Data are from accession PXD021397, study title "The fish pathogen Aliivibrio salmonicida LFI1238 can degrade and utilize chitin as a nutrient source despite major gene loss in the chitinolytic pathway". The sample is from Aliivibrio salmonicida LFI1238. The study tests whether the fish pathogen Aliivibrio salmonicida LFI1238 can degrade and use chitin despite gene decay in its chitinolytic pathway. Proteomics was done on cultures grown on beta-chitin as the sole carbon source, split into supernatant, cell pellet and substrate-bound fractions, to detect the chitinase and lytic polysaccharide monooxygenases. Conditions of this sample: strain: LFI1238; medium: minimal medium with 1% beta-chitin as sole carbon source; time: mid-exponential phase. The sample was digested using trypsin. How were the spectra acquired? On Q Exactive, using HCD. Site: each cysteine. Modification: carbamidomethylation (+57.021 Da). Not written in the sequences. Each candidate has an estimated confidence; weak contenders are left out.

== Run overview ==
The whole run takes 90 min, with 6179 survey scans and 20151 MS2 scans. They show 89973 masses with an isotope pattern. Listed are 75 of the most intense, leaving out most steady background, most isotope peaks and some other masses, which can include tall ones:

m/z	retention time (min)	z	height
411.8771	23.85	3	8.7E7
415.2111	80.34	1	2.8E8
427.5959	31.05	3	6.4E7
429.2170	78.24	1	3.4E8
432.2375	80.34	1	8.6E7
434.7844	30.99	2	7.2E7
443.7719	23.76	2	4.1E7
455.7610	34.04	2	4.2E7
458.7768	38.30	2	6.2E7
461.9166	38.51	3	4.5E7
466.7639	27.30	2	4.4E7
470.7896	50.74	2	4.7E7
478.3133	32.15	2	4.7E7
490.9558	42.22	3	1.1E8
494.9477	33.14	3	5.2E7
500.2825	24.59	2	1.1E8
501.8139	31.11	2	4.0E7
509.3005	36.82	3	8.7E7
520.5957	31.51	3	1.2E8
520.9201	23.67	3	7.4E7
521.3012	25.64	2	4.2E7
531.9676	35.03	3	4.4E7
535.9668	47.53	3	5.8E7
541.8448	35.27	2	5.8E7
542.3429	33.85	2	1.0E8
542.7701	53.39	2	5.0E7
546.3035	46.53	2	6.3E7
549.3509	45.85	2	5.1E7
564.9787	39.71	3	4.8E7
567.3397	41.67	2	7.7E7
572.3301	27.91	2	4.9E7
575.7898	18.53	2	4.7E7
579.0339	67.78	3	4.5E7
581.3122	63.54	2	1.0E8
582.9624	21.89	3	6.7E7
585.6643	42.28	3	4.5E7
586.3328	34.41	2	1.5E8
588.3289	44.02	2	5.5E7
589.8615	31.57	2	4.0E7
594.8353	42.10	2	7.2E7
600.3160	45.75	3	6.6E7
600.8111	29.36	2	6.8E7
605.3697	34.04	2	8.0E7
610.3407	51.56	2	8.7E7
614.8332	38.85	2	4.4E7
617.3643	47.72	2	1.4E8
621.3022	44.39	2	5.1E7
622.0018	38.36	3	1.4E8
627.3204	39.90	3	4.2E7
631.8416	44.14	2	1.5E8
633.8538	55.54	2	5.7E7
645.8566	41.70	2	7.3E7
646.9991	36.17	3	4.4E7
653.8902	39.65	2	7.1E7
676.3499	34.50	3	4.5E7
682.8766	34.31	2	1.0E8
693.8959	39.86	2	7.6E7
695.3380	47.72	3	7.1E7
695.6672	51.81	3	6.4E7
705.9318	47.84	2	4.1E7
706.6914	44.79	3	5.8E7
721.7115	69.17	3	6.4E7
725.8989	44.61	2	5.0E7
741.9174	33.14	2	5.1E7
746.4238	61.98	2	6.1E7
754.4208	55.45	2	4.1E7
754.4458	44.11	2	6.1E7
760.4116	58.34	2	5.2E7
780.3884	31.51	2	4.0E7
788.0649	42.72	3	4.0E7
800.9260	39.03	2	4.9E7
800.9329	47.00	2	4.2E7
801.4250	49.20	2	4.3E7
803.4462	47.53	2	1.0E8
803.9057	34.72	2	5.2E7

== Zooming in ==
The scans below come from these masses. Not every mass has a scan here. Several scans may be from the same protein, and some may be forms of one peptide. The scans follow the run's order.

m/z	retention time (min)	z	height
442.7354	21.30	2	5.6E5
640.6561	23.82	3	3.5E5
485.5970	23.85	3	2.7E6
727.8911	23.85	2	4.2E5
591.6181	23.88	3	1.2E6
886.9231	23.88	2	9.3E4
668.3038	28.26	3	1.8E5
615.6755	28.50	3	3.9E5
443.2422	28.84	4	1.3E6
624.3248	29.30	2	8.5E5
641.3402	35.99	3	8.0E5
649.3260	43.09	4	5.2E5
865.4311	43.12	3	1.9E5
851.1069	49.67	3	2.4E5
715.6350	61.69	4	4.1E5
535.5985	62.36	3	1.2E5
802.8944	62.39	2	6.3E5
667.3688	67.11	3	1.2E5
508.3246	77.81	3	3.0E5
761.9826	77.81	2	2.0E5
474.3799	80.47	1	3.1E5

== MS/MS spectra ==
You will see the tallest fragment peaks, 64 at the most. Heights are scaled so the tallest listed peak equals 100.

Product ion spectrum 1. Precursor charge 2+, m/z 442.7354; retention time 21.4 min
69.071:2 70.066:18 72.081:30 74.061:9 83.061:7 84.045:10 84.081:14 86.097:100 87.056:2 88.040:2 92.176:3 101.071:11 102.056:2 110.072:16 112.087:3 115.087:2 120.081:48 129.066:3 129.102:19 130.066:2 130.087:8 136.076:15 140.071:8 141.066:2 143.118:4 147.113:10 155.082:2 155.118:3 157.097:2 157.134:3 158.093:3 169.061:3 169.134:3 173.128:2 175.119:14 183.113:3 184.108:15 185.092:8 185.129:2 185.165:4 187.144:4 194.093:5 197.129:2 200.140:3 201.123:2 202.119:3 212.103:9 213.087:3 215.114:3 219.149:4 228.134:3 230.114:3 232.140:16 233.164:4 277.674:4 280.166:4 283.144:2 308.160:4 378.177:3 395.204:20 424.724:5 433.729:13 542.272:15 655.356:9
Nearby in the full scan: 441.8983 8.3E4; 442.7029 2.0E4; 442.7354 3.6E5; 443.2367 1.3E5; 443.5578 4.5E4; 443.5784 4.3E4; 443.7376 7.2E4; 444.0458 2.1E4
Peptide: QTLFYGR
Probability: 0.99
From: Cystathionine beta-lyase (metC, B6EKF6)
Matched peaks:
69.071 2 ?
70.066 18 ?
72.081 30 ?
74.061 9 T immonium
83.061 7 ?
84.045 10 Q-NH3 immonium
84.081 14 ?
86.097 100 L/I immonium
87.056 2 ?
88.040 2 ?
92.176 3 ?
101.071 11 a_1
102.056 2 ?
110.072 16 ?
112.087 3 R-NH3 immonium
115.087 2 ?
120.081 48 F immonium
129.066 3 ?
129.102 19 ?
130.066 2 ?
130.087 8 ?
136.076 15 Y immonium
140.071 8 ?
141.066 2 ?
143.118 4 ?
147.113 10 ?
155.082 2 ?
155.118 3 ?
157.097 2 ?
157.134 3 ?
158.093 3 y_1-NH3
169.061 3 ?
169.134 3 ?
173.128 2 ?
175.119 14 y_1
183.113 3 ?
184.108 15 ?
185.092 8 ?
185.129 2 ?
185.165 4 ?
187.144 4 ?
194.093 5 ?
197.129 2 ?
200.140 3 ?
201.123 2 ?
202.119 3 a_2
212.103 9 b_2-H2O
213.087 3 b_2-NH3
215.114 3 y_2-NH3
219.149 4 ?
228.134 3 ?
230.114 3 b_2
232.140 16 y_2
233.164 4 ?
277.674 4 ?
280.166 4 ?
283.144 2 ?
308.160 4 ?
378.177 3 y_3-NH3
395.204 20 y_3
424.724 5 ?
433.729 13 p-H2O++
542.272 15 y_4
655.356 9 y_5

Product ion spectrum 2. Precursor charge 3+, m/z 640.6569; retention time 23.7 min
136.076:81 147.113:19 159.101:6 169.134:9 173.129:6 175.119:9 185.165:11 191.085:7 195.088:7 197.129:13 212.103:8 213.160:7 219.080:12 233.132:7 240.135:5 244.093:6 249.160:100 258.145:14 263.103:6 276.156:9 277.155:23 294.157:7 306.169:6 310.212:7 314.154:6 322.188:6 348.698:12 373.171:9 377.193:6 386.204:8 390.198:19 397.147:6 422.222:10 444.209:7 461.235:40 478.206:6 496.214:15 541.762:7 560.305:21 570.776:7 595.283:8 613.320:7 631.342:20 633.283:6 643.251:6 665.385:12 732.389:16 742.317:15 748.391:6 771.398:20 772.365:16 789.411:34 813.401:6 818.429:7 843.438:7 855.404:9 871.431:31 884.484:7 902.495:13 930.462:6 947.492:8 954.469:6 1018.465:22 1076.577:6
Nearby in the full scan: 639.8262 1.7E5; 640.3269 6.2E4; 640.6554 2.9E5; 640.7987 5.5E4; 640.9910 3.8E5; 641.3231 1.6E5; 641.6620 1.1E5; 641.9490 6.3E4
Peptide: YIVGHSDVM[+15.9949]LGTAVANEK
Probability: 0.99
From: Cystathionine beta-lyase (metC, B6EKF6)
Matched peaks:
136.076 81 Y immonium
147.113 19 y_1
159.101 6 ?
169.134 9 ?
173.129 6 ?
175.119 9 ?
185.165 11 int(IV-CO)
191.085 7 ?
195.088 7 int(GH)
197.129 13 ?
212.103 8 ?
213.160 7 int(IV)
219.080 12 ?
233.132 7 ?
240.135 5 ?
244.093 6 int(NE)
249.160 100 a_2
258.145 14 y_2-H2O
263.103 6 ?
276.156 9 y_2
277.155 23 b_2
294.157 7 int(VGH)
306.169 6 ?
310.212 7 ?
314.154 6 ?
322.188 6 ?
348.698 12 ?
373.171 9 y_3-NH3
377.193 6 ?
386.204 8 y_8-H2O++
390.198 19 y_3
397.147 6 int(GHSD)
422.222 10 ?
444.209 7 y_4-NH3
461.235 40 y_4
478.206 6 ?
496.214 15 ?
541.762 7 ?
560.305 21 y_5
570.776 7 ?
595.283 8 ?
613.320 7 ?
631.342 20 y_6
633.283 6 ?
643.251 6 ?
665.385 12 ?
732.389 16 y_7
742.317 15 ?
748.391 6 ?
771.398 20 y_8-H2O
772.365 16 b_7
789.411 34 y_8
813.401 6 y_16-H2O++
818.429 7 ?
843.438 7 a_8
855.404 9 ?
871.431 31 b_8
884.484 7 y_9-H2O
902.495 13 y_9
930.462 6 ?
947.492 8 ?
954.469 6 b_9-CH4SO
1018.465 22 b_9
1076.577 6 ?

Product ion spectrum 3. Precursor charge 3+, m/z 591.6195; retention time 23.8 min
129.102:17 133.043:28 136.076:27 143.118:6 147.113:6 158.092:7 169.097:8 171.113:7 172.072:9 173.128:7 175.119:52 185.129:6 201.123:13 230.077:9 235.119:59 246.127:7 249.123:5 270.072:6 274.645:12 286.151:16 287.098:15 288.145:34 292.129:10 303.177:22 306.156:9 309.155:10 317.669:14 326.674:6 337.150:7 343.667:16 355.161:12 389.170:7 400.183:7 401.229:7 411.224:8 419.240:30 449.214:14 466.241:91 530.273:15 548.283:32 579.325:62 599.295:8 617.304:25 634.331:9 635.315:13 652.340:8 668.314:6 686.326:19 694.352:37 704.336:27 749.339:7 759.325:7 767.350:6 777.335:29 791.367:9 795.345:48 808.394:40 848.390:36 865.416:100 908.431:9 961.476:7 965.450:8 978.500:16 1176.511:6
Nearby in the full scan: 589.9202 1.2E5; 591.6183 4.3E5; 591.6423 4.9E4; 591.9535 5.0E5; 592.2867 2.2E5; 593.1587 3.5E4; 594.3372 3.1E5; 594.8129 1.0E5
Peptide: HPALESCLGNDIYQR
Probability: 0.99
From: Cystathionine beta-lyase (metC, B6EKF6)
Matched peaks:
129.102 17 ?
133.043 28 C(cam) immonium
136.076 27 Y immonium
143.118 6 int(LG-CO)
147.113 6 ?
158.092 7 y_1-NH3
169.097 8 int(PA)
171.113 7 int(LG)
172.072 9 int(GN)
173.128 7 ?
175.119 52 y_1
185.129 6 int(AL)
201.123 13 ?
230.077 9 int(ND)
235.119 59 b_2
246.127 7 ?
249.123 5 ?
270.072 6 ?
274.645 12 b_5++
286.151 16 y_2-NH3
287.098 15 int(GND)
288.145 34 b_3-H2O
292.129 10 int(YQ)
303.177 22 y_2
306.156 9 b_3
309.155 10 b_6-H2O++
317.669 14 ?
326.674 6 ?
337.150 7 ?
343.667 16 ?
355.161 12 ?
389.170 7 b_7-H2O++
400.183 7 int(LGND)
401.229 7 b_4-H2O
411.224 8 int(PALE)
419.240 30 b_4
449.214 14 y_3-NH3
466.241 91 y_3
530.273 15 b_5-H2O
548.283 32 b_5
579.325 62 y_4
599.295 8 ?
617.304 25 b_6-H2O
634.331 9 ?
635.315 13 b_6
652.340 8 ?
668.314 6 ?
686.326 19 ?
694.352 37 y_5
704.336 27 ?
749.339 7 ?
759.325 7 ?
767.350 6 a_7
777.335 29 b_7-H2O
791.367 9 y_6-NH3
795.345 48 b_7
808.394 40 y_6
848.390 36 y_7-NH3
865.416 100 y_7
908.431 9 b_8
961.476 7 y_8-NH3
965.450 8 b_9
978.500 16 y_8
1176.511 6 b_11-H2O

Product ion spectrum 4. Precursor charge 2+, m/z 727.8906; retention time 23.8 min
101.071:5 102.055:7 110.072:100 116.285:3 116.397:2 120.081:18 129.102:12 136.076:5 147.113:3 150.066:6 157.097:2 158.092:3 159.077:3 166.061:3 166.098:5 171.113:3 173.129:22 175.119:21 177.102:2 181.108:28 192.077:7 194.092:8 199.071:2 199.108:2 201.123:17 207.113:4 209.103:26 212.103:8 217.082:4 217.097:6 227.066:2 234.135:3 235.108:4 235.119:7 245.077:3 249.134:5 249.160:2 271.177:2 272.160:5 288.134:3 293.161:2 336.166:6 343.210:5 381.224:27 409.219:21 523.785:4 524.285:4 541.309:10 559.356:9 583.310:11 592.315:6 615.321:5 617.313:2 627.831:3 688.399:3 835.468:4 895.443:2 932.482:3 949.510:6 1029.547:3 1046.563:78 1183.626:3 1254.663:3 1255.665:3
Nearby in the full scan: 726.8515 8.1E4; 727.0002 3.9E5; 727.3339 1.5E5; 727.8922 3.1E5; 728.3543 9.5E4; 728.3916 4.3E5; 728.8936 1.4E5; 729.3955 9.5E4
Peptide: TVAHPNFEGTLIR
Probability: 0.99
From: Cystathionine beta-lyase (metC, B6EKF6)
Matched peaks:
101.071 5 ?
102.055 7 E immonium
110.072 100 H immonium
116.285 3 ?
116.397 2 ?
120.081 18 F immonium
129.102 12 ?
136.076 5 ?
147.113 3 ?
150.066 6 ?
157.097 2 ?
158.092 3 y_1-NH3
159.077 3 int(GT)
166.061 3 ?
166.098 5 ?
171.113 3 int(VA)
173.129 22 a_2
175.119 21 y_1
177.102 2 ?
181.108 28 int(AH-CO)
192.077 7 ?
194.092 8 ?
199.071 2 ?
199.108 2 ?
201.123 17 b_2
207.113 4 ?
209.103 26 int(AH)
212.103 8 int(PN)
217.082 4 ?
217.097 6 ?
227.066 2 ?
234.135 3 ?
235.108 4 ?
235.119 7 int(HP)
245.077 3 ?
249.134 5 ?
249.160 2 ?
271.177 2 y_2-NH3
272.160 5 b_3
288.134 3 ?
293.161 2 ?
336.166 6 ?
343.210 5 ?
381.224 27 a_4
409.219 21 b_4
523.785 4 y_9++
524.285 4 y_9++ 13C
541.309 10 ?
559.356 9 y_5
583.310 11 y_10-H2O++
592.315 6 y_10++
615.321 5 ?
617.313 2 ?
627.831 3 y_11++
688.399 3 y_6
835.468 4 y_7
895.443 2 ?
932.482 3 y_8-NH3
949.510 6 y_8
1029.547 3 ?
1046.563 78 y_9
1183.626 3 y_10
1254.663 3 y_11
1255.665 3 y_11 13C

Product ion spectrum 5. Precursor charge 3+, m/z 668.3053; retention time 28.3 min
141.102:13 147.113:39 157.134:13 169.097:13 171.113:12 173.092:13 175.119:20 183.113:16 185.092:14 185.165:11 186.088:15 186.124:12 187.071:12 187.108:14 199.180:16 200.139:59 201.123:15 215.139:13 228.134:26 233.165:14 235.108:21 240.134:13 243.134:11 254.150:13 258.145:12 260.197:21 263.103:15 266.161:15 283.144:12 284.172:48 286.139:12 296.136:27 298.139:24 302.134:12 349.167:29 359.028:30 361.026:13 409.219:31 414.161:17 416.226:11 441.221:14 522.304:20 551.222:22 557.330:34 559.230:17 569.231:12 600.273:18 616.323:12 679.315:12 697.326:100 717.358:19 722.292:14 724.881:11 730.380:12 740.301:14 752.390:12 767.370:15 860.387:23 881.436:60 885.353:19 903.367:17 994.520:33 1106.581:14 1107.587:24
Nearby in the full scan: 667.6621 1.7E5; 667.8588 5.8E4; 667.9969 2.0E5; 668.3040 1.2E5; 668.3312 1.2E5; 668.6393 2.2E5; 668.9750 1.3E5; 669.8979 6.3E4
Peptide: EYFHYYPTGQCPAELK
Probability: 0.90
From: 2-oxoglutarate-dependent ethylene/succinate-forming enzyme (VSAL_I1053, B6EIU4)
Matched peaks:
141.102 13 ?
147.113 39 y_1
157.134 13 ?
169.097 13 ?
171.113 12 ?
173.092 13 ?
175.119 20 ?
183.113 16 ?
185.092 14 ?
185.165 11 ?
186.088 15 ?
186.124 12 ?
187.071 12 ?
187.108 14 ?
199.180 16 ?
200.139 59 ?
201.123 15 ?
215.139 13 ?
228.134 26 ?
233.165 14 ?
235.108 21 ?
240.134 13 ?
243.134 11 ?
254.150 13 ?
258.145 12 ?
260.197 21 y_2
263.103 15 ?
266.161 15 ?
283.144 12 ?
284.172 48 ?
286.139 12 ?
296.136 27 ?
298.139 24 ?
302.134 12 ?
349.167 29 ?
359.028 30 ?
361.026 13 ?
409.219 31 ?
414.161 17 ?
416.226 11 ?
441.221 14 ?
522.304 20 ?
551.222 22 ?
557.330 34 y_5
559.230 17 b_4-H2O
569.231 12 ?
600.273 18 ?
616.323 12 ?
679.315 12 ?
697.326 100 ?
717.358 19 y_6
722.292 14 b_5-H2O
724.881 11 ?
730.380 12 ?
740.301 14 b_5
752.390 12 ?
767.370 15 ?
860.387 23 ?
881.436 60 ?
885.353 19 b_6-H2O
903.367 17 b_6
994.520 33 ?
1106.581 14 ?
1107.587 24 ?
Probably co-isolated: TGHLITEELFYPSNDHK/3 at m/z 667.66, with 284.172 (y_2) | 296.136 (b_3) | 409.219 (b_4) | 522.304 (b_5) | 600.273 (y_5) | 697.326 (y_6) | 752.390 (b_7) | 860.387 (y_7) | 881.436 (b_8) | 994.520 (b_9)

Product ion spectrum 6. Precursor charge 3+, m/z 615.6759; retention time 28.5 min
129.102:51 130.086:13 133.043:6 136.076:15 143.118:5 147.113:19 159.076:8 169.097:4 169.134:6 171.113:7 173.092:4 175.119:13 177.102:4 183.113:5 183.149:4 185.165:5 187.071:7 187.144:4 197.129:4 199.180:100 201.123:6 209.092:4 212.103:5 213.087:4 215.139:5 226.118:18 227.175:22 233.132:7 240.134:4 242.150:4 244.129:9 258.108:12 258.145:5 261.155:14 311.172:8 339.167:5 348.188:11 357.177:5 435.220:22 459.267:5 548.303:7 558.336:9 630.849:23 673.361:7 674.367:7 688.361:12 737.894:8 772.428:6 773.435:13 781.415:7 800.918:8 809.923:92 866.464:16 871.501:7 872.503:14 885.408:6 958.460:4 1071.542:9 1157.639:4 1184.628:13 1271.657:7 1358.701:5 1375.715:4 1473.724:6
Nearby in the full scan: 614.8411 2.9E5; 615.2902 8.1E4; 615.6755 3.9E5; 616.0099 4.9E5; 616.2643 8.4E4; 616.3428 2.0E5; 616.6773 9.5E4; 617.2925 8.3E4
Peptide: IIGSVDAGDRVTLLSSNK
Probability: 0.99
From: Membrane protein (VSAL_I2683, B6EM04)
Matched peaks:
129.102 51 y_1-H2O
130.086 13 y_1-NH3
133.043 6 ?
136.076 15 ?
143.118 5 int(IG-CO)
147.113 19 y_1
159.076 8 int(DA-CO)
169.097 4 ?
169.134 6 ?
171.113 7 int(IG)
173.092 4 ?
175.119 13 ?
177.102 4 ?
183.113 5 int(VT-H2O)
183.149 4 ?
185.165 5 ?
187.071 7 int(DA)
187.144 4 int(TL-CO)
197.129 4 int(TL-H2O)
199.180 100 a_2
201.123 6 int(VT)
209.092 4 ?
212.103 5 ?
213.087 4 ?
215.139 5 int(TL)
226.118 18 ?
227.175 22 b_2
233.132 7 ?
240.134 4 int(IGS-H2O)
242.150 4 ?
244.129 9 y_2-NH3
258.108 12 ?
258.145 5 int(IGS)
261.155 14 y_2
311.172 8 ?
339.167 5 ?
348.188 11 y_3
357.177 5 ?
435.220 22 y_4
459.267 5 ?
548.303 7 y_5
558.336 9 ?
630.849 23 y_12++
673.361 7 ?
674.367 7 ?
688.361 12 y_13++
737.894 8 y_14++
772.428 6 ?
773.435 13 ?
781.415 7 y_15++
800.918 8 y_16-H2O++
809.923 92 y_16++
866.464 16 y_17++
871.501 7 ?
872.503 14 ?
885.408 6 ?
958.460 4 ?
1071.542 9 ?
1157.639 4 ?
1184.628 13 b_12
1271.657 7 ?
1358.701 5 y_13-NH3
1375.715 4 y_13
1473.724 6 ?

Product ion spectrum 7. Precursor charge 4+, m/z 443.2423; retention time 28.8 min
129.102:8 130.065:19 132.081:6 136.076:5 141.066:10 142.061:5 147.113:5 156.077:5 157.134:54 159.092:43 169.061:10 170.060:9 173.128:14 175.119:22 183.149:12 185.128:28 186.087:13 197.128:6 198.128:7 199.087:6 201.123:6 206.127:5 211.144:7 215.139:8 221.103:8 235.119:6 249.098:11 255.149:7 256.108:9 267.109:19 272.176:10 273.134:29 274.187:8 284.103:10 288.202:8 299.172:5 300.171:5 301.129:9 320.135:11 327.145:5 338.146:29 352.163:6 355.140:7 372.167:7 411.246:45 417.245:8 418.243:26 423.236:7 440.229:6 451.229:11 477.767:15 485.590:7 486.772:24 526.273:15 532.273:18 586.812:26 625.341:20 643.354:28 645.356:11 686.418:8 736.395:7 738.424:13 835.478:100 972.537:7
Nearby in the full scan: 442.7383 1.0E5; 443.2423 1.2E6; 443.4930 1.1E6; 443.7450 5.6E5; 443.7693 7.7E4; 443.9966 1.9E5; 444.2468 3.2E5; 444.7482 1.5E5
Peptide: IANWLAEHPLVDHVR
Probability: 0.99
From: Cystathionine beta-lyase (metC, B6EKF6)
Matched peaks:
129.102 8 ?
130.065 19 ?
132.081 6 ?
136.076 5 ?
141.066 10 ?
142.061 5 ?
147.113 5 ?
156.077 5 ?
157.134 54 a_2
159.092 43 W immonium
169.061 10 ?
170.060 9 ?
173.128 14 ?
175.119 22 y_1
183.149 12 int(PL-CO)
185.128 28 b_2
186.087 13 int(AN)
197.128 6 ?
198.128 7 ?
199.087 6 ?
201.123 6 ?
206.127 5 y_3++
211.144 7 int(PL)
215.139 8 ?
221.103 8 ?
235.119 6 int(HP)
249.098 11 int(EH-H2O)
255.149 7 ?
256.108 9 ?
267.109 19 int(EH)
272.176 10 int(WL-CO)
273.134 29 int(NW-CO)
274.187 8 y_2
284.103 10 ?
288.202 8 ?
299.172 5 b_3
300.171 5 int(WL)
301.129 9 int(NW)
320.135 11 int(AEH-H2O)
327.145 5 ?
338.146 29 int(AEH)
352.163 6 int(VDH)
355.140 7 ?
372.167 7 int(ANW)
411.246 45 y_3
417.245 8 ?
418.243 26 y_7++
423.236 7 ?
440.229 6 ?
451.229 11 int(LAEH)
477.767 15 y_8-H2O++
485.590 7 ?
486.772 24 y_8++
526.273 15 y_4
532.273 18 ?
586.812 26 y_10++
625.341 20 y_5
643.354 28 y_11++
645.356 11 ?
686.418 8 ?
736.395 7 y_12++
738.424 13 y_6
835.478 100 y_7
972.537 7 y_8

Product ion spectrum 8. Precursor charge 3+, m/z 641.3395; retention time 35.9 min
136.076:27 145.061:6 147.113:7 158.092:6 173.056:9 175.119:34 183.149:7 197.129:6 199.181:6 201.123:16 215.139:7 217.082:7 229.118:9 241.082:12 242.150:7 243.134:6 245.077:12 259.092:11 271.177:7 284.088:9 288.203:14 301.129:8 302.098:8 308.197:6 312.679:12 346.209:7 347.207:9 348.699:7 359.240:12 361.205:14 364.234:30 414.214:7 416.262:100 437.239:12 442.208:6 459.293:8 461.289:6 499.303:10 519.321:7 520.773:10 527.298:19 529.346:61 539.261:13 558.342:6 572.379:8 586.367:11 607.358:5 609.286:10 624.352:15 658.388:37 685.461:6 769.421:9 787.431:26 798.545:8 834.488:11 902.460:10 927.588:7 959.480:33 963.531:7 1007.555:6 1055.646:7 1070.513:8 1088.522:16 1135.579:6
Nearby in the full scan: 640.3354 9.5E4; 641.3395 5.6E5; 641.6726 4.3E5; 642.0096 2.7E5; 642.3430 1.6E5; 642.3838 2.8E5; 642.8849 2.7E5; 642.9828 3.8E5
Peptide: ILHYPPLEGDEELGAIR
Probability: 0.99
From: 2-oxoglutarate-dependent ethylene/succinate-forming enzyme (VSAL_I1053, B6EIU4)
Matched peaks:
136.076 27 Y immonium
145.061 6 int(GD-CO)
147.113 7 ?
158.092 6 y_1-NH3
173.056 9 int(GD)
175.119 34 y_1
183.149 7 ?
197.129 6 ?
199.181 6 a_2
201.123 16 ?
215.139 7 int(LE-CO)
217.082 7 int(DE-CO)
229.118 9 ?
241.082 12 int(EE-H2O)
242.150 7 int(LGA)
243.134 6 int(LE)
245.077 12 int(DE)
259.092 11 int(EE)
271.177 7 y_2-NH3
284.088 9 int(EGD-H2O)
288.203 14 y_2
301.129 8 int(HY)
302.098 8 int(EGD)
308.197 6 int(PPL)
312.679 12 b_5++
346.209 7 ?
347.207 9 ?
348.699 7 ?
359.240 12 y_3
361.205 14 b_6++
364.234 30 b_3
414.214 7 int(LHY)
416.262 100 y_4
437.239 12 int(PPLE)
442.208 6 ?
459.293 8 ?
461.289 6 ?
499.303 10 a_4
519.321 7 ?
520.773 10 ?
527.298 19 b_4
529.346 61 y_5
539.261 13 ?
558.342 6 ?
572.379 8 ?
586.367 11 ?
607.358 5 ?
609.286 10 int(PPLEGD)
624.352 15 b_5
658.388 37 y_6
685.461 6 ?
769.421 9 y_7-H2O
787.431 26 y_7
798.545 8 ?
834.488 11 b_7
902.460 10 y_8
927.588 7 ?
959.480 33 y_9
963.531 7 b_8
1007.555 6 ?
1055.646 7 ?
1070.513 8 y_10-H2O
1088.522 16 y_10
1135.579 6 b_10

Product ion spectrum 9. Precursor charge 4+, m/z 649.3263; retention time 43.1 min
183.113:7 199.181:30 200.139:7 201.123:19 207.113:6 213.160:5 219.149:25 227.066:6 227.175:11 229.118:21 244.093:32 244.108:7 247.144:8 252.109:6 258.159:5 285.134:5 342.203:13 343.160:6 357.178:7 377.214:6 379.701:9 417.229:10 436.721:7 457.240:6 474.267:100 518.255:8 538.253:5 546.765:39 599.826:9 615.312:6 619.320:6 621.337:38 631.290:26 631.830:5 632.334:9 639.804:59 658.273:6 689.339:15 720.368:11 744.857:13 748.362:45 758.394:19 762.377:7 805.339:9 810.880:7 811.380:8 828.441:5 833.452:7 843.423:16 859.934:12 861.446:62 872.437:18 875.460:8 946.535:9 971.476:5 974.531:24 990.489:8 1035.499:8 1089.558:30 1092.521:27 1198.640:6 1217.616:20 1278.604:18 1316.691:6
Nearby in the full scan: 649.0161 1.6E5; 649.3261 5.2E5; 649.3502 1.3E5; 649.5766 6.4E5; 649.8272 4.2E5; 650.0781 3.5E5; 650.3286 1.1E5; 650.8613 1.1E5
Peptide: VFTRDELLDQVWGYNHFPTTR
Probability: 0.99
From: Transcriptional regulator, response regulator (VSAL_II0650, B6ERS0)
Matched peaks:
183.113 7 ?
199.181 30 int(LL-CO)
200.139 7 ?
201.123 19 int(LD-CO)
207.113 6 ?
213.160 5 ?
219.149 25 a_2
227.066 6 ?
227.175 11 int(LL)
229.118 21 int(LD)
244.093 32 int(DQ)
244.108 7 int(WG)
247.144 8 b_2
252.109 6 int(NH)
258.159 5 y_2-H2O
285.134 5 int(HF)
342.203 13 int(LLD)
343.160 6 int(DQV)
357.178 7 int(LDQ)
377.214 6 y_3
379.701 9 y_6++
417.229 10 ?
436.721 7 y_7++
457.240 6 y_4-NH3
474.267 100 y_4
518.255 8 y_8++
538.253 5 y_9-NH3++
546.765 39 y_9++
599.826 9 ?
615.312 6 ?
619.320 6 b_5
621.337 38 y_5
631.290 26 y_10-NH3++
631.830 5 ?
632.334 9 ?
639.804 59 y_10++
658.273 6 ?
689.339 15 y_11++
720.368 11 a_6
744.857 13 y_12-NH3++
748.362 45 b_6
758.394 19 y_6
762.377 7 ?
805.339 9 ?
810.880 7 y_13++
811.380 8 y_13++ 13C
828.441 5 ?
833.452 7 a_7
843.423 16 ?
859.934 12 ?
861.446 62 b_7
872.437 18 y_7
875.460 8 ?
946.535 9 a_8
971.476 5 ?
974.531 24 b_8
990.489 8 ?
1035.499 8 y_8
1089.558 30 b_9
1092.521 27 y_9
1198.640 6 ?
1217.616 20 b_10
1278.604 18 y_10
1316.691 6 b_11

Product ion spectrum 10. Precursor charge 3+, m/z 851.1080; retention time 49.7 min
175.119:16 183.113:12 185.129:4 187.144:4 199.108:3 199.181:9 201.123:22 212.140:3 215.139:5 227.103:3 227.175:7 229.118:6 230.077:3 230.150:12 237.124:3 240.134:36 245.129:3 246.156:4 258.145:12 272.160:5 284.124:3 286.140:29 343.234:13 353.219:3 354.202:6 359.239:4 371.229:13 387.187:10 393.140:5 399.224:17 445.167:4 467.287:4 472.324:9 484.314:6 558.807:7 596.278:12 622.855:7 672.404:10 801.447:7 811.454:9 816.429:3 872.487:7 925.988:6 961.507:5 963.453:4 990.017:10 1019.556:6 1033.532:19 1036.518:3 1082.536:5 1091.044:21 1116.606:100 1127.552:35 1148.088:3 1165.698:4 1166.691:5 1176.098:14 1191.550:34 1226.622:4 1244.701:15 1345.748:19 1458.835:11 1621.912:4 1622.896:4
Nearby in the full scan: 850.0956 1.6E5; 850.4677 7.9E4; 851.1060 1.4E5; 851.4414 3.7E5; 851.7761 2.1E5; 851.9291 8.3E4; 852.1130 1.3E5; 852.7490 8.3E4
Peptide: VTGLDSGANDYLTKPFAEAELLAR
Probability: 0.99
From: Transcriptional regulator, response regulator (VSAL_II0650, B6ERS0)
Matched peaks:
175.119 16 y_1
183.113 12 b_2-H2O
185.129 4 int(LA)
187.144 4 int(LT-CO)
199.108 3 ?
199.181 9 int(LL-CO)
201.123 22 b_2
212.140 3 ?
215.139 5 int(LT)
227.103 3 ?
227.175 7 int(LL)
229.118 6 int(LD)
230.077 3 int(ND)
230.150 12 a_3
237.124 3 ?
240.134 36 b_3-H2O
245.129 3 int(PF)
246.156 4 y_2
258.145 12 b_3
272.160 5 int(TGL)
284.124 3 ?
286.140 29 int(GLD)
343.234 13 a_4
353.219 3 b_4-H2O
354.202 6 ?
359.239 4 y_3
371.229 13 b_4
387.187 10 int(TGLD)
393.140 5 int(NDY)
399.224 17 ?
445.167 4 ?
467.287 4 ?
472.324 9 y_4
484.314 6 ?
558.807 7 y_10++
596.278 12 ?
622.855 7 y_11++
672.404 10 y_6
801.447 7 y_7
811.454 9 y_14++
816.429 3 ?
872.487 7 y_8
925.988 6 y_16++
961.507 5 y_17++
963.453 4 ?
990.017 10 y_18++
1019.556 6 y_9
1033.532 19 y_19++
1036.518 3 ?
1082.536 5 y_20-NH3++
1091.044 21 y_20++
1116.606 100 y_10
1127.552 35 ?
1148.088 3 ?
1165.698 4 ?
1166.691 5 ?
1176.098 14 y_22++
1191.550 34 ?
1226.622 4 y_23++
1244.701 15 y_11
1345.748 19 y_12
1458.835 11 y_13
1621.912 4 ?
1622.896 4 ?

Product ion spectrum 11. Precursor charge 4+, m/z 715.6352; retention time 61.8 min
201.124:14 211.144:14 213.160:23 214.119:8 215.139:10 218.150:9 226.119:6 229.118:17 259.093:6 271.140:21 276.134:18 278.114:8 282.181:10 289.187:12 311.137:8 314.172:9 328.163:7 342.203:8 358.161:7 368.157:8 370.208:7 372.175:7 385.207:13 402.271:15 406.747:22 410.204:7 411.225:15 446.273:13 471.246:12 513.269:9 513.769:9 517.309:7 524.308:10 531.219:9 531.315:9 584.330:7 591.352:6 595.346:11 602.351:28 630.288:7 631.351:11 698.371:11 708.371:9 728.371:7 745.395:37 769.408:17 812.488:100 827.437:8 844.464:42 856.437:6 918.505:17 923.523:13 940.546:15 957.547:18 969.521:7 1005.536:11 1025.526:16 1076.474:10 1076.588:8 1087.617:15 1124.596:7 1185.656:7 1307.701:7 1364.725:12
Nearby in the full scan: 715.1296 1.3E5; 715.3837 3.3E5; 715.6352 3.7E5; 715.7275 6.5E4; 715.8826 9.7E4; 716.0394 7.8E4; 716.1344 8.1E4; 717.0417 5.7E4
Peptide: VEADIAGHGQEVLIRLFTGHPETLEK
Probability: 0.45
Also possible: something unlisted (prob. 0.55)
From: Myoglobin (MB, P68082, Equus caballus), a common contaminant, if the peptide is right
Matched peaks:
201.124 14 a_2
211.144 14 ?
213.160 23 ?
214.119 8 ?
215.139 10 ?
218.150 9 ?
226.119 6 ?
229.118 17 b_2
259.093 6 ?
271.140 21 ?
276.134 18 ?
278.114 8 ?
282.181 10 ?
289.187 12 ?
311.137 8 ?
314.172 9 ?
328.163 7 ?
342.203 8 ?
358.161 7 ?
368.157 8 ?
370.208 7 ?
372.175 7 ?
385.207 13 ?
402.271 15 ?
406.747 22 ?
410.204 7 ?
411.225 15 ?
446.273 13 ?
471.246 12 ?
513.269 9 ?
513.769 9 ?
517.309 7 ?
524.308 10 ?
531.219 9 ?
531.315 9 ?
584.330 7 ?
591.352 6 ?
595.346 11 ?
602.351 28 ?
630.288 7 ?
631.351 11 ?
698.371 11 y_6-H2O
708.371 9 b_14-NH3++
728.371 7 ?
745.395 37 ?
769.408 17 ?
812.488 100 ?
827.437 8 ?
844.464 42 ?
856.437 6 ?
918.505 17 ?
923.523 13 ?
940.546 15 ?
957.547 18 ?
969.521 7 ?
1005.536 11 y_17++
1025.526 16 ?
1076.474 10 ?
1076.588 8 ?
1087.617 15 ?
1124.596 7 ?
1185.656 7 ?
1307.701 7 y_24-NH3++
1364.725 12 ?
Probably co-isolated: TINDEFGAIDILVNNAGITR/3 at m/z 716.04, with 215.139 (b_2) | 446.273 (y_4) | 517.309 (y_5) | 631.351 (y_6) | 745.395 (y_7) | 844.464 (y_8) | 957.547 (y_9) | 1185.656 (y_11)

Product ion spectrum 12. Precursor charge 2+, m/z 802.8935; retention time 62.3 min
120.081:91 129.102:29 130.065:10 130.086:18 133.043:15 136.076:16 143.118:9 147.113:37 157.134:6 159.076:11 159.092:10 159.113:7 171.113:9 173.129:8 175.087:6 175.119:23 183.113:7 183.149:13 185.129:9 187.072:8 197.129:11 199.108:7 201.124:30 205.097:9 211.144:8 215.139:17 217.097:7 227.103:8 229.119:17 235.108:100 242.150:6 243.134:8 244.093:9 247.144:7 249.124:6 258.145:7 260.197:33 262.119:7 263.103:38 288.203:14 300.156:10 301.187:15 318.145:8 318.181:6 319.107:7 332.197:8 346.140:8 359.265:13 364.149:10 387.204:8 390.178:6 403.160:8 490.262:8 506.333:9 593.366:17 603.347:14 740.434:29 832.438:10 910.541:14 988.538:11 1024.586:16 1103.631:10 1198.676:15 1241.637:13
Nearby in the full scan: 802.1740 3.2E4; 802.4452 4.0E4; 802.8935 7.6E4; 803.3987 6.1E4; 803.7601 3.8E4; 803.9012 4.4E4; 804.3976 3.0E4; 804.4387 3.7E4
Peptide: DFTGCNGLFSFVLK
Probability: 0.99
From: Cystathionine beta-lyase (metC, B6EKF6)
Matched peaks:
120.081 91 F immonium
129.102 29 y_1-H2O
130.065 10 ?
130.086 18 y_1-NH3
133.043 15 C(cam) immonium
136.076 16 ?
143.118 9 int(GL-CO)
147.113 37 y_1
157.134 6 ?
159.076 11 int(TG)
159.092 10 ?
159.113 7 ?
171.113 9 int(GL)
173.129 8 ?
175.087 6 ?
175.119 23 ?
183.113 7 ?
183.149 13 ?
185.129 9 ?
187.072 8 ?
197.129 11 ?
199.108 7 ?
201.124 30 ?
205.097 9 ?
211.144 8 ?
215.139 17 ?
217.097 7 ?
227.103 8 ?
229.119 17 ?
235.108 100 a_2
242.150 6 ?
243.134 8 ?
244.093 9 ?
247.144 7 int(FV)
249.124 6 int(FT)
258.145 7 ?
260.197 33 y_2
262.119 7 ?
263.103 38 b_2
288.203 14 ?
300.156 10 ?
301.187 15 ?
318.145 8 ?
318.181 6 int(GLF)
319.107 7 int(TGC)
332.197 8 ?
346.140 8 b_3-H2O
359.265 13 y_3
364.149 10 b_3
387.204 8 ?
390.178 6 ?
403.160 8 b_4-H2O
490.262 8 ?
506.333 9 y_4
593.366 17 y_5
603.347 14 ?
740.434 29 y_6
832.438 10 ?
910.541 14 y_8
988.538 11 ?
1024.586 16 y_9
1103.631 10 ?
1198.676 15 ?
1241.637 13 y_11

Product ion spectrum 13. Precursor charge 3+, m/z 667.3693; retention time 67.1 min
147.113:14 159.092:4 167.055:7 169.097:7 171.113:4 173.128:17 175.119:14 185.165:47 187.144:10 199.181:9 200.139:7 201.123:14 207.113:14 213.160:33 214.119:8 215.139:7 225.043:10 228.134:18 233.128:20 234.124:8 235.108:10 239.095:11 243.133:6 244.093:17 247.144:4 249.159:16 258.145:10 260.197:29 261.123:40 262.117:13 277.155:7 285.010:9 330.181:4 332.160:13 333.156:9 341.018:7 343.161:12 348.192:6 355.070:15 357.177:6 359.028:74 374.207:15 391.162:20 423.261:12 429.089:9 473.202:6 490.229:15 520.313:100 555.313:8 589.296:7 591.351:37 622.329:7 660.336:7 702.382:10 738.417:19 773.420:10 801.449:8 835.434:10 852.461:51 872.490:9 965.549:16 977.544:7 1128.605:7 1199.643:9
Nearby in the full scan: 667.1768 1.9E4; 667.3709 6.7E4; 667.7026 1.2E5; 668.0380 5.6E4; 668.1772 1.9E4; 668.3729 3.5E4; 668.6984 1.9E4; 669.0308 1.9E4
Peptide: LVVNEFVAYLNFAPYLK
Probability: 0.99
From: Nucleoside permease (VSAL_I0616, B6ENG0)
Matched peaks:
147.113 14 y_1
159.092 4 ?
167.055 7 ?
169.097 7 int(AP)
171.113 4 int(VA)
173.128 17 ?
175.119 14 ?
185.165 47 a_2
187.144 10 ?
199.181 9 ?
200.139 7 int(LN-CO)
201.123 14 ?
207.113 14 int(AY-CO)
213.160 33 b_2
214.119 8 int(VN)
215.139 7 ?
225.043 10 ?
228.134 18 int(LN)
233.128 20 int(PY-CO)
234.124 8 int(NF-CO)
235.108 10 int(AY)
239.095 11 ?
243.133 6 ?
244.093 17 int(NE)
247.144 4 int(FV)
249.159 16 int(YL-CO)
258.145 10 ?
260.197 29 y_2
261.123 40 int(PY)
262.117 13 int(NF)
277.155 7 int(YL)
285.010 9 ?
330.181 4 ?
332.160 13 int(APY)
333.156 9 int(NFA)
341.018 7 ?
343.161 12 int(VNE)
348.192 6 int(AYL)
355.070 15 ?
357.177 6 ?
359.028 74 ?
374.207 15 int(PYL)
391.162 20 int(NEF)
423.261 12 y_3
429.089 9 ?
473.202 6 ?
490.229 15 int(VNEF)
520.313 100 y_4
555.313 8 b_5
589.296 7 ?
591.351 37 y_5
622.329 7 ?
660.336 7 ?
702.382 10 b_6
738.417 19 y_6
773.420 10 ?
801.449 8 b_7
835.434 10 y_7-NH3
852.461 51 y_7
872.490 9 b_8
965.549 16 y_8
977.544 7 ?
1128.605 7 y_9
1199.643 9 y_10

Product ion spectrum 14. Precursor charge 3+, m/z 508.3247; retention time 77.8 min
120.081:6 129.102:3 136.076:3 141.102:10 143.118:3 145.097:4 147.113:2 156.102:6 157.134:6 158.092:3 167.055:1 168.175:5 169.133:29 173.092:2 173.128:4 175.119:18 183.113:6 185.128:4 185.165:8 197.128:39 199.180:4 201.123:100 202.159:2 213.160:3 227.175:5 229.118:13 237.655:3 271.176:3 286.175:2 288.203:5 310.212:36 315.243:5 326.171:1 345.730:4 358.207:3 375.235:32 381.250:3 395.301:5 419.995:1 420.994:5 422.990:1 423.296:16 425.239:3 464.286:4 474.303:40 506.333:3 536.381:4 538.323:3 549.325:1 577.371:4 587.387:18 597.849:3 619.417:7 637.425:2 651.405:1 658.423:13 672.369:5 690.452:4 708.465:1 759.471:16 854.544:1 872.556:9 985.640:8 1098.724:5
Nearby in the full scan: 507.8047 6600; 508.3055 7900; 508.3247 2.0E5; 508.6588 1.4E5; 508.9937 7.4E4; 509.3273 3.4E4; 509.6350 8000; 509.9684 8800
Peptide: DIPVILLTALVSIR
Probability: 0.99
From: Transcriptional regulator, response regulator (VSAL_II0650, B6ERS0)
Matched peaks:
120.081 6 ?
129.102 3 ?
136.076 3 ?
141.102 10 ?
143.118 3 ?
145.097 4 int(TA-CO)
147.113 2 ?
156.102 6 ?
157.134 6 int(AL-CO)
158.092 3 y_1-NH3
167.055 1 ?
168.175 5 ?
169.133 29 int(PV-CO)
173.092 2 int(TA)
173.128 4 ?
175.119 18 y_1
183.113 6 ?
185.128 4 int(AL)
185.165 8 int(VI-CO)
197.128 39 int(PV)
199.180 4 int(IL-CO)
201.123 100 a_2
202.159 2 ?
213.160 3 int(VI)
227.175 5 int(IL)
229.118 13 b_2
237.655 3 y_4++
271.176 3 y_2-NH3
286.175 2 int(LTA)
288.203 5 y_2
310.212 36 int(IPV)
315.243 5 ?
326.171 1 b_3
345.730 4 ?
358.207 3 y_3-NH3
375.235 32 y_3
381.250 3 ?
395.301 5 ?
419.995 1 ?
420.994 5 ?
422.990 1 ?
423.296 16 int(IPVI)
425.239 3 b_4
464.286 4 ?
474.303 40 y_4
506.333 3 ?
536.381 4 int(PVILL)
538.323 3 b_5
549.325 1 ?
577.371 4 ?
587.387 18 y_5
597.849 3 ?
619.417 7 ?
637.425 2 int(PVILLT)
651.405 1 b_6
658.423 13 y_6
672.369 5 ?
690.452 4 ?
708.465 1 ?
759.471 16 y_7
854.544 1 y_8-H2O
872.556 9 y_8
985.640 8 y_9
1098.724 5 y_10

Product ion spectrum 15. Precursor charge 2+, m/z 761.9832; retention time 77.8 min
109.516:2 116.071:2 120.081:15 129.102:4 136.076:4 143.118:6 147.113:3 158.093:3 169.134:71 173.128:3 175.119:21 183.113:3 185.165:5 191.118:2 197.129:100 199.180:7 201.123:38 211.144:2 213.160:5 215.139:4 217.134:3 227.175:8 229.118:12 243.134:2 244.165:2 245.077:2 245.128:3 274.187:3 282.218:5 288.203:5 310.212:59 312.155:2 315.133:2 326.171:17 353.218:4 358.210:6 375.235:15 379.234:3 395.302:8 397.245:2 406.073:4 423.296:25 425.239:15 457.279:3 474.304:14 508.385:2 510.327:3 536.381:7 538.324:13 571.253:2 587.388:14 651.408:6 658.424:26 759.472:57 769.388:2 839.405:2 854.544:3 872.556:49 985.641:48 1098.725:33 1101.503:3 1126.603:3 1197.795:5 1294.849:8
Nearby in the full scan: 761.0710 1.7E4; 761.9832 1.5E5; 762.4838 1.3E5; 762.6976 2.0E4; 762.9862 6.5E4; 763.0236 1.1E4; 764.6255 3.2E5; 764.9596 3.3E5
The same neutral mass as scan 14, at another charge and at about the same time. The peaks in common include that scan's y_3, y_4, y_5, y_6, y_7, y_8, y_9 and y_10.
Peptide: DIPVILLTALVSIR
Probability: 0.99
From: Transcriptional regulator, response regulator (VSAL_II0650, B6ERS0)
Matched peaks:
109.516 2 ?
116.071 2 ?
120.081 15 ?
129.102 4 ?
136.076 4 ?
143.118 6 ?
147.113 3 ?
158.093 3 y_1-NH3
169.134 71 int(PV-CO)
173.128 3 ?
175.119 21 y_1
183.113 3 ?
185.165 5 int(VI-CO)
191.118 2 ?
197.129 100 int(PV)
199.180 7 int(IL-CO)
201.123 38 a_2
211.144 2 int(IP)
213.160 5 int(VI)
215.139 4 int(LT)
217.134 3 ?
227.175 8 int(IL)
229.118 12 b_2
243.134 2 ?
244.165 2 ?
245.077 2 ?
245.128 3 ?
274.187 3 ?
282.218 5 ?
288.203 5 y_2
310.212 59 int(IPV)
312.155 2 ?
315.133 2 ?
326.171 17 b_3
353.218 4 ?
358.210 6 y_3-NH3
375.235 15 y_3
379.234 3 ?
395.302 8 ?
397.245 2 a_4
406.073 4 ?
423.296 25 int(IPVI)
425.239 15 b_4
457.279 3 y_4-NH3
474.304 14 y_4
508.385 2 ?
510.327 3 a_5
536.381 7 int(PVILL)
538.324 13 b_5
571.253 2 ?
587.388 14 y_5
651.408 6 b_6
658.424 26 y_6
759.472 57 y_7
769.388 2 ?
839.405 2 ?
854.544 3 y_8-H2O
872.556 49 y_8
985.641 48 y_9
1098.725 33 y_10
1101.503 3 ?
1126.603 3 ?
1197.795 5 y_11
1294.849 8 y_12

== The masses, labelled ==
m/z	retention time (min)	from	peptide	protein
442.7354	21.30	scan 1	QTLFYGR	metC
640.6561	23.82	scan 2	YIVGHSDVM[+15.9949]LGTAVANEK	metC
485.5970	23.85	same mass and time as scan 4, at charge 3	TVAHPNFEGTLIR	metC
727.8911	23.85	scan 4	TVAHPNFEGTLIR	metC
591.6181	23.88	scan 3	HPALESCLGNDIYQR	metC
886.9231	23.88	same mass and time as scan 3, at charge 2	HPALESCLGNDIYQR	metC
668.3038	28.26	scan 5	EYFHYYPTGQCPAELK	2-oxoglutarate-dependent ethylene/succinate-forming enzyme (B6EIU4)
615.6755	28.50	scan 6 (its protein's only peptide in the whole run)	IIGSVDAGDRVTLLSSNK	Membrane protein (B6EM04) (rests on one peptide)
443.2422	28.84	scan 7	IANWLAEHPLVDHVR	metC
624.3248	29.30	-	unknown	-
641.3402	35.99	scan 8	ILHYPPLEGDEELGAIR	2-oxoglutarate-dependent ethylene/succinate-forming enzyme (B6EIU4)
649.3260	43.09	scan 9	VFTRDELLDQVWGYNHFPTTR	Transcriptional regulator, response regulator (B6ERS0)
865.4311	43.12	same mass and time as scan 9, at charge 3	VFTRDELLDQVWGYNHFPTTR	Transcriptional regulator, response regulator (B6ERS0)
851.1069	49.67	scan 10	VTGLDSGANDYLTKPFAEAELLAR	Transcriptional regulator, response regulator (B6ERS0)
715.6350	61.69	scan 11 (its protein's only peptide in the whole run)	VEADIAGHGQEVLIRLFTGHPETLEK (only a guess)	MB of Equus caballus, a contaminant, if the peptide is right (rests on one peptide)
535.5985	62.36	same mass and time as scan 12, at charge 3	DFTGCNGLFSFVLK	metC
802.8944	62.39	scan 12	DFTGCNGLFSFVLK	metC
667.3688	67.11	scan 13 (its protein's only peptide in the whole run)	LVVNEFVAYLNFAPYLK	Nucleoside permease (B6ENG0) (rests on one peptide)
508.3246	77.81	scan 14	DIPVILLTALVSIR	Transcriptional regulator, response regulator (B6ERS0)
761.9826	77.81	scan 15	DIPVILLTALVSIR	Transcriptional regulator, response regulator (B6ERS0)
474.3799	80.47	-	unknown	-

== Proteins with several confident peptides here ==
- Scans 1, 2, 3, 4, 7 and 12: 6 peptides of Cystathionine beta-lyase (metC, B6EKF6). These scans cover residues 51-57, 208-225, 270-313 and 356-368 of its 396 residues.
- Scans 5 and 8: 2 peptides of 2-oxoglutarate-dependent ethylene/succinate-forming enzyme (VSAL_I1053, B6EIU4). These scans cover residues 87-102 and 153-169 of its 279 residues.
- Scans 9, 10, 14 and 15: 3 peptides of Transcriptional regulator, response regulator (VSAL_II0650, B6ERS0). These scans cover residues 53-66, 69-92 and 151-171 of its 201 residues.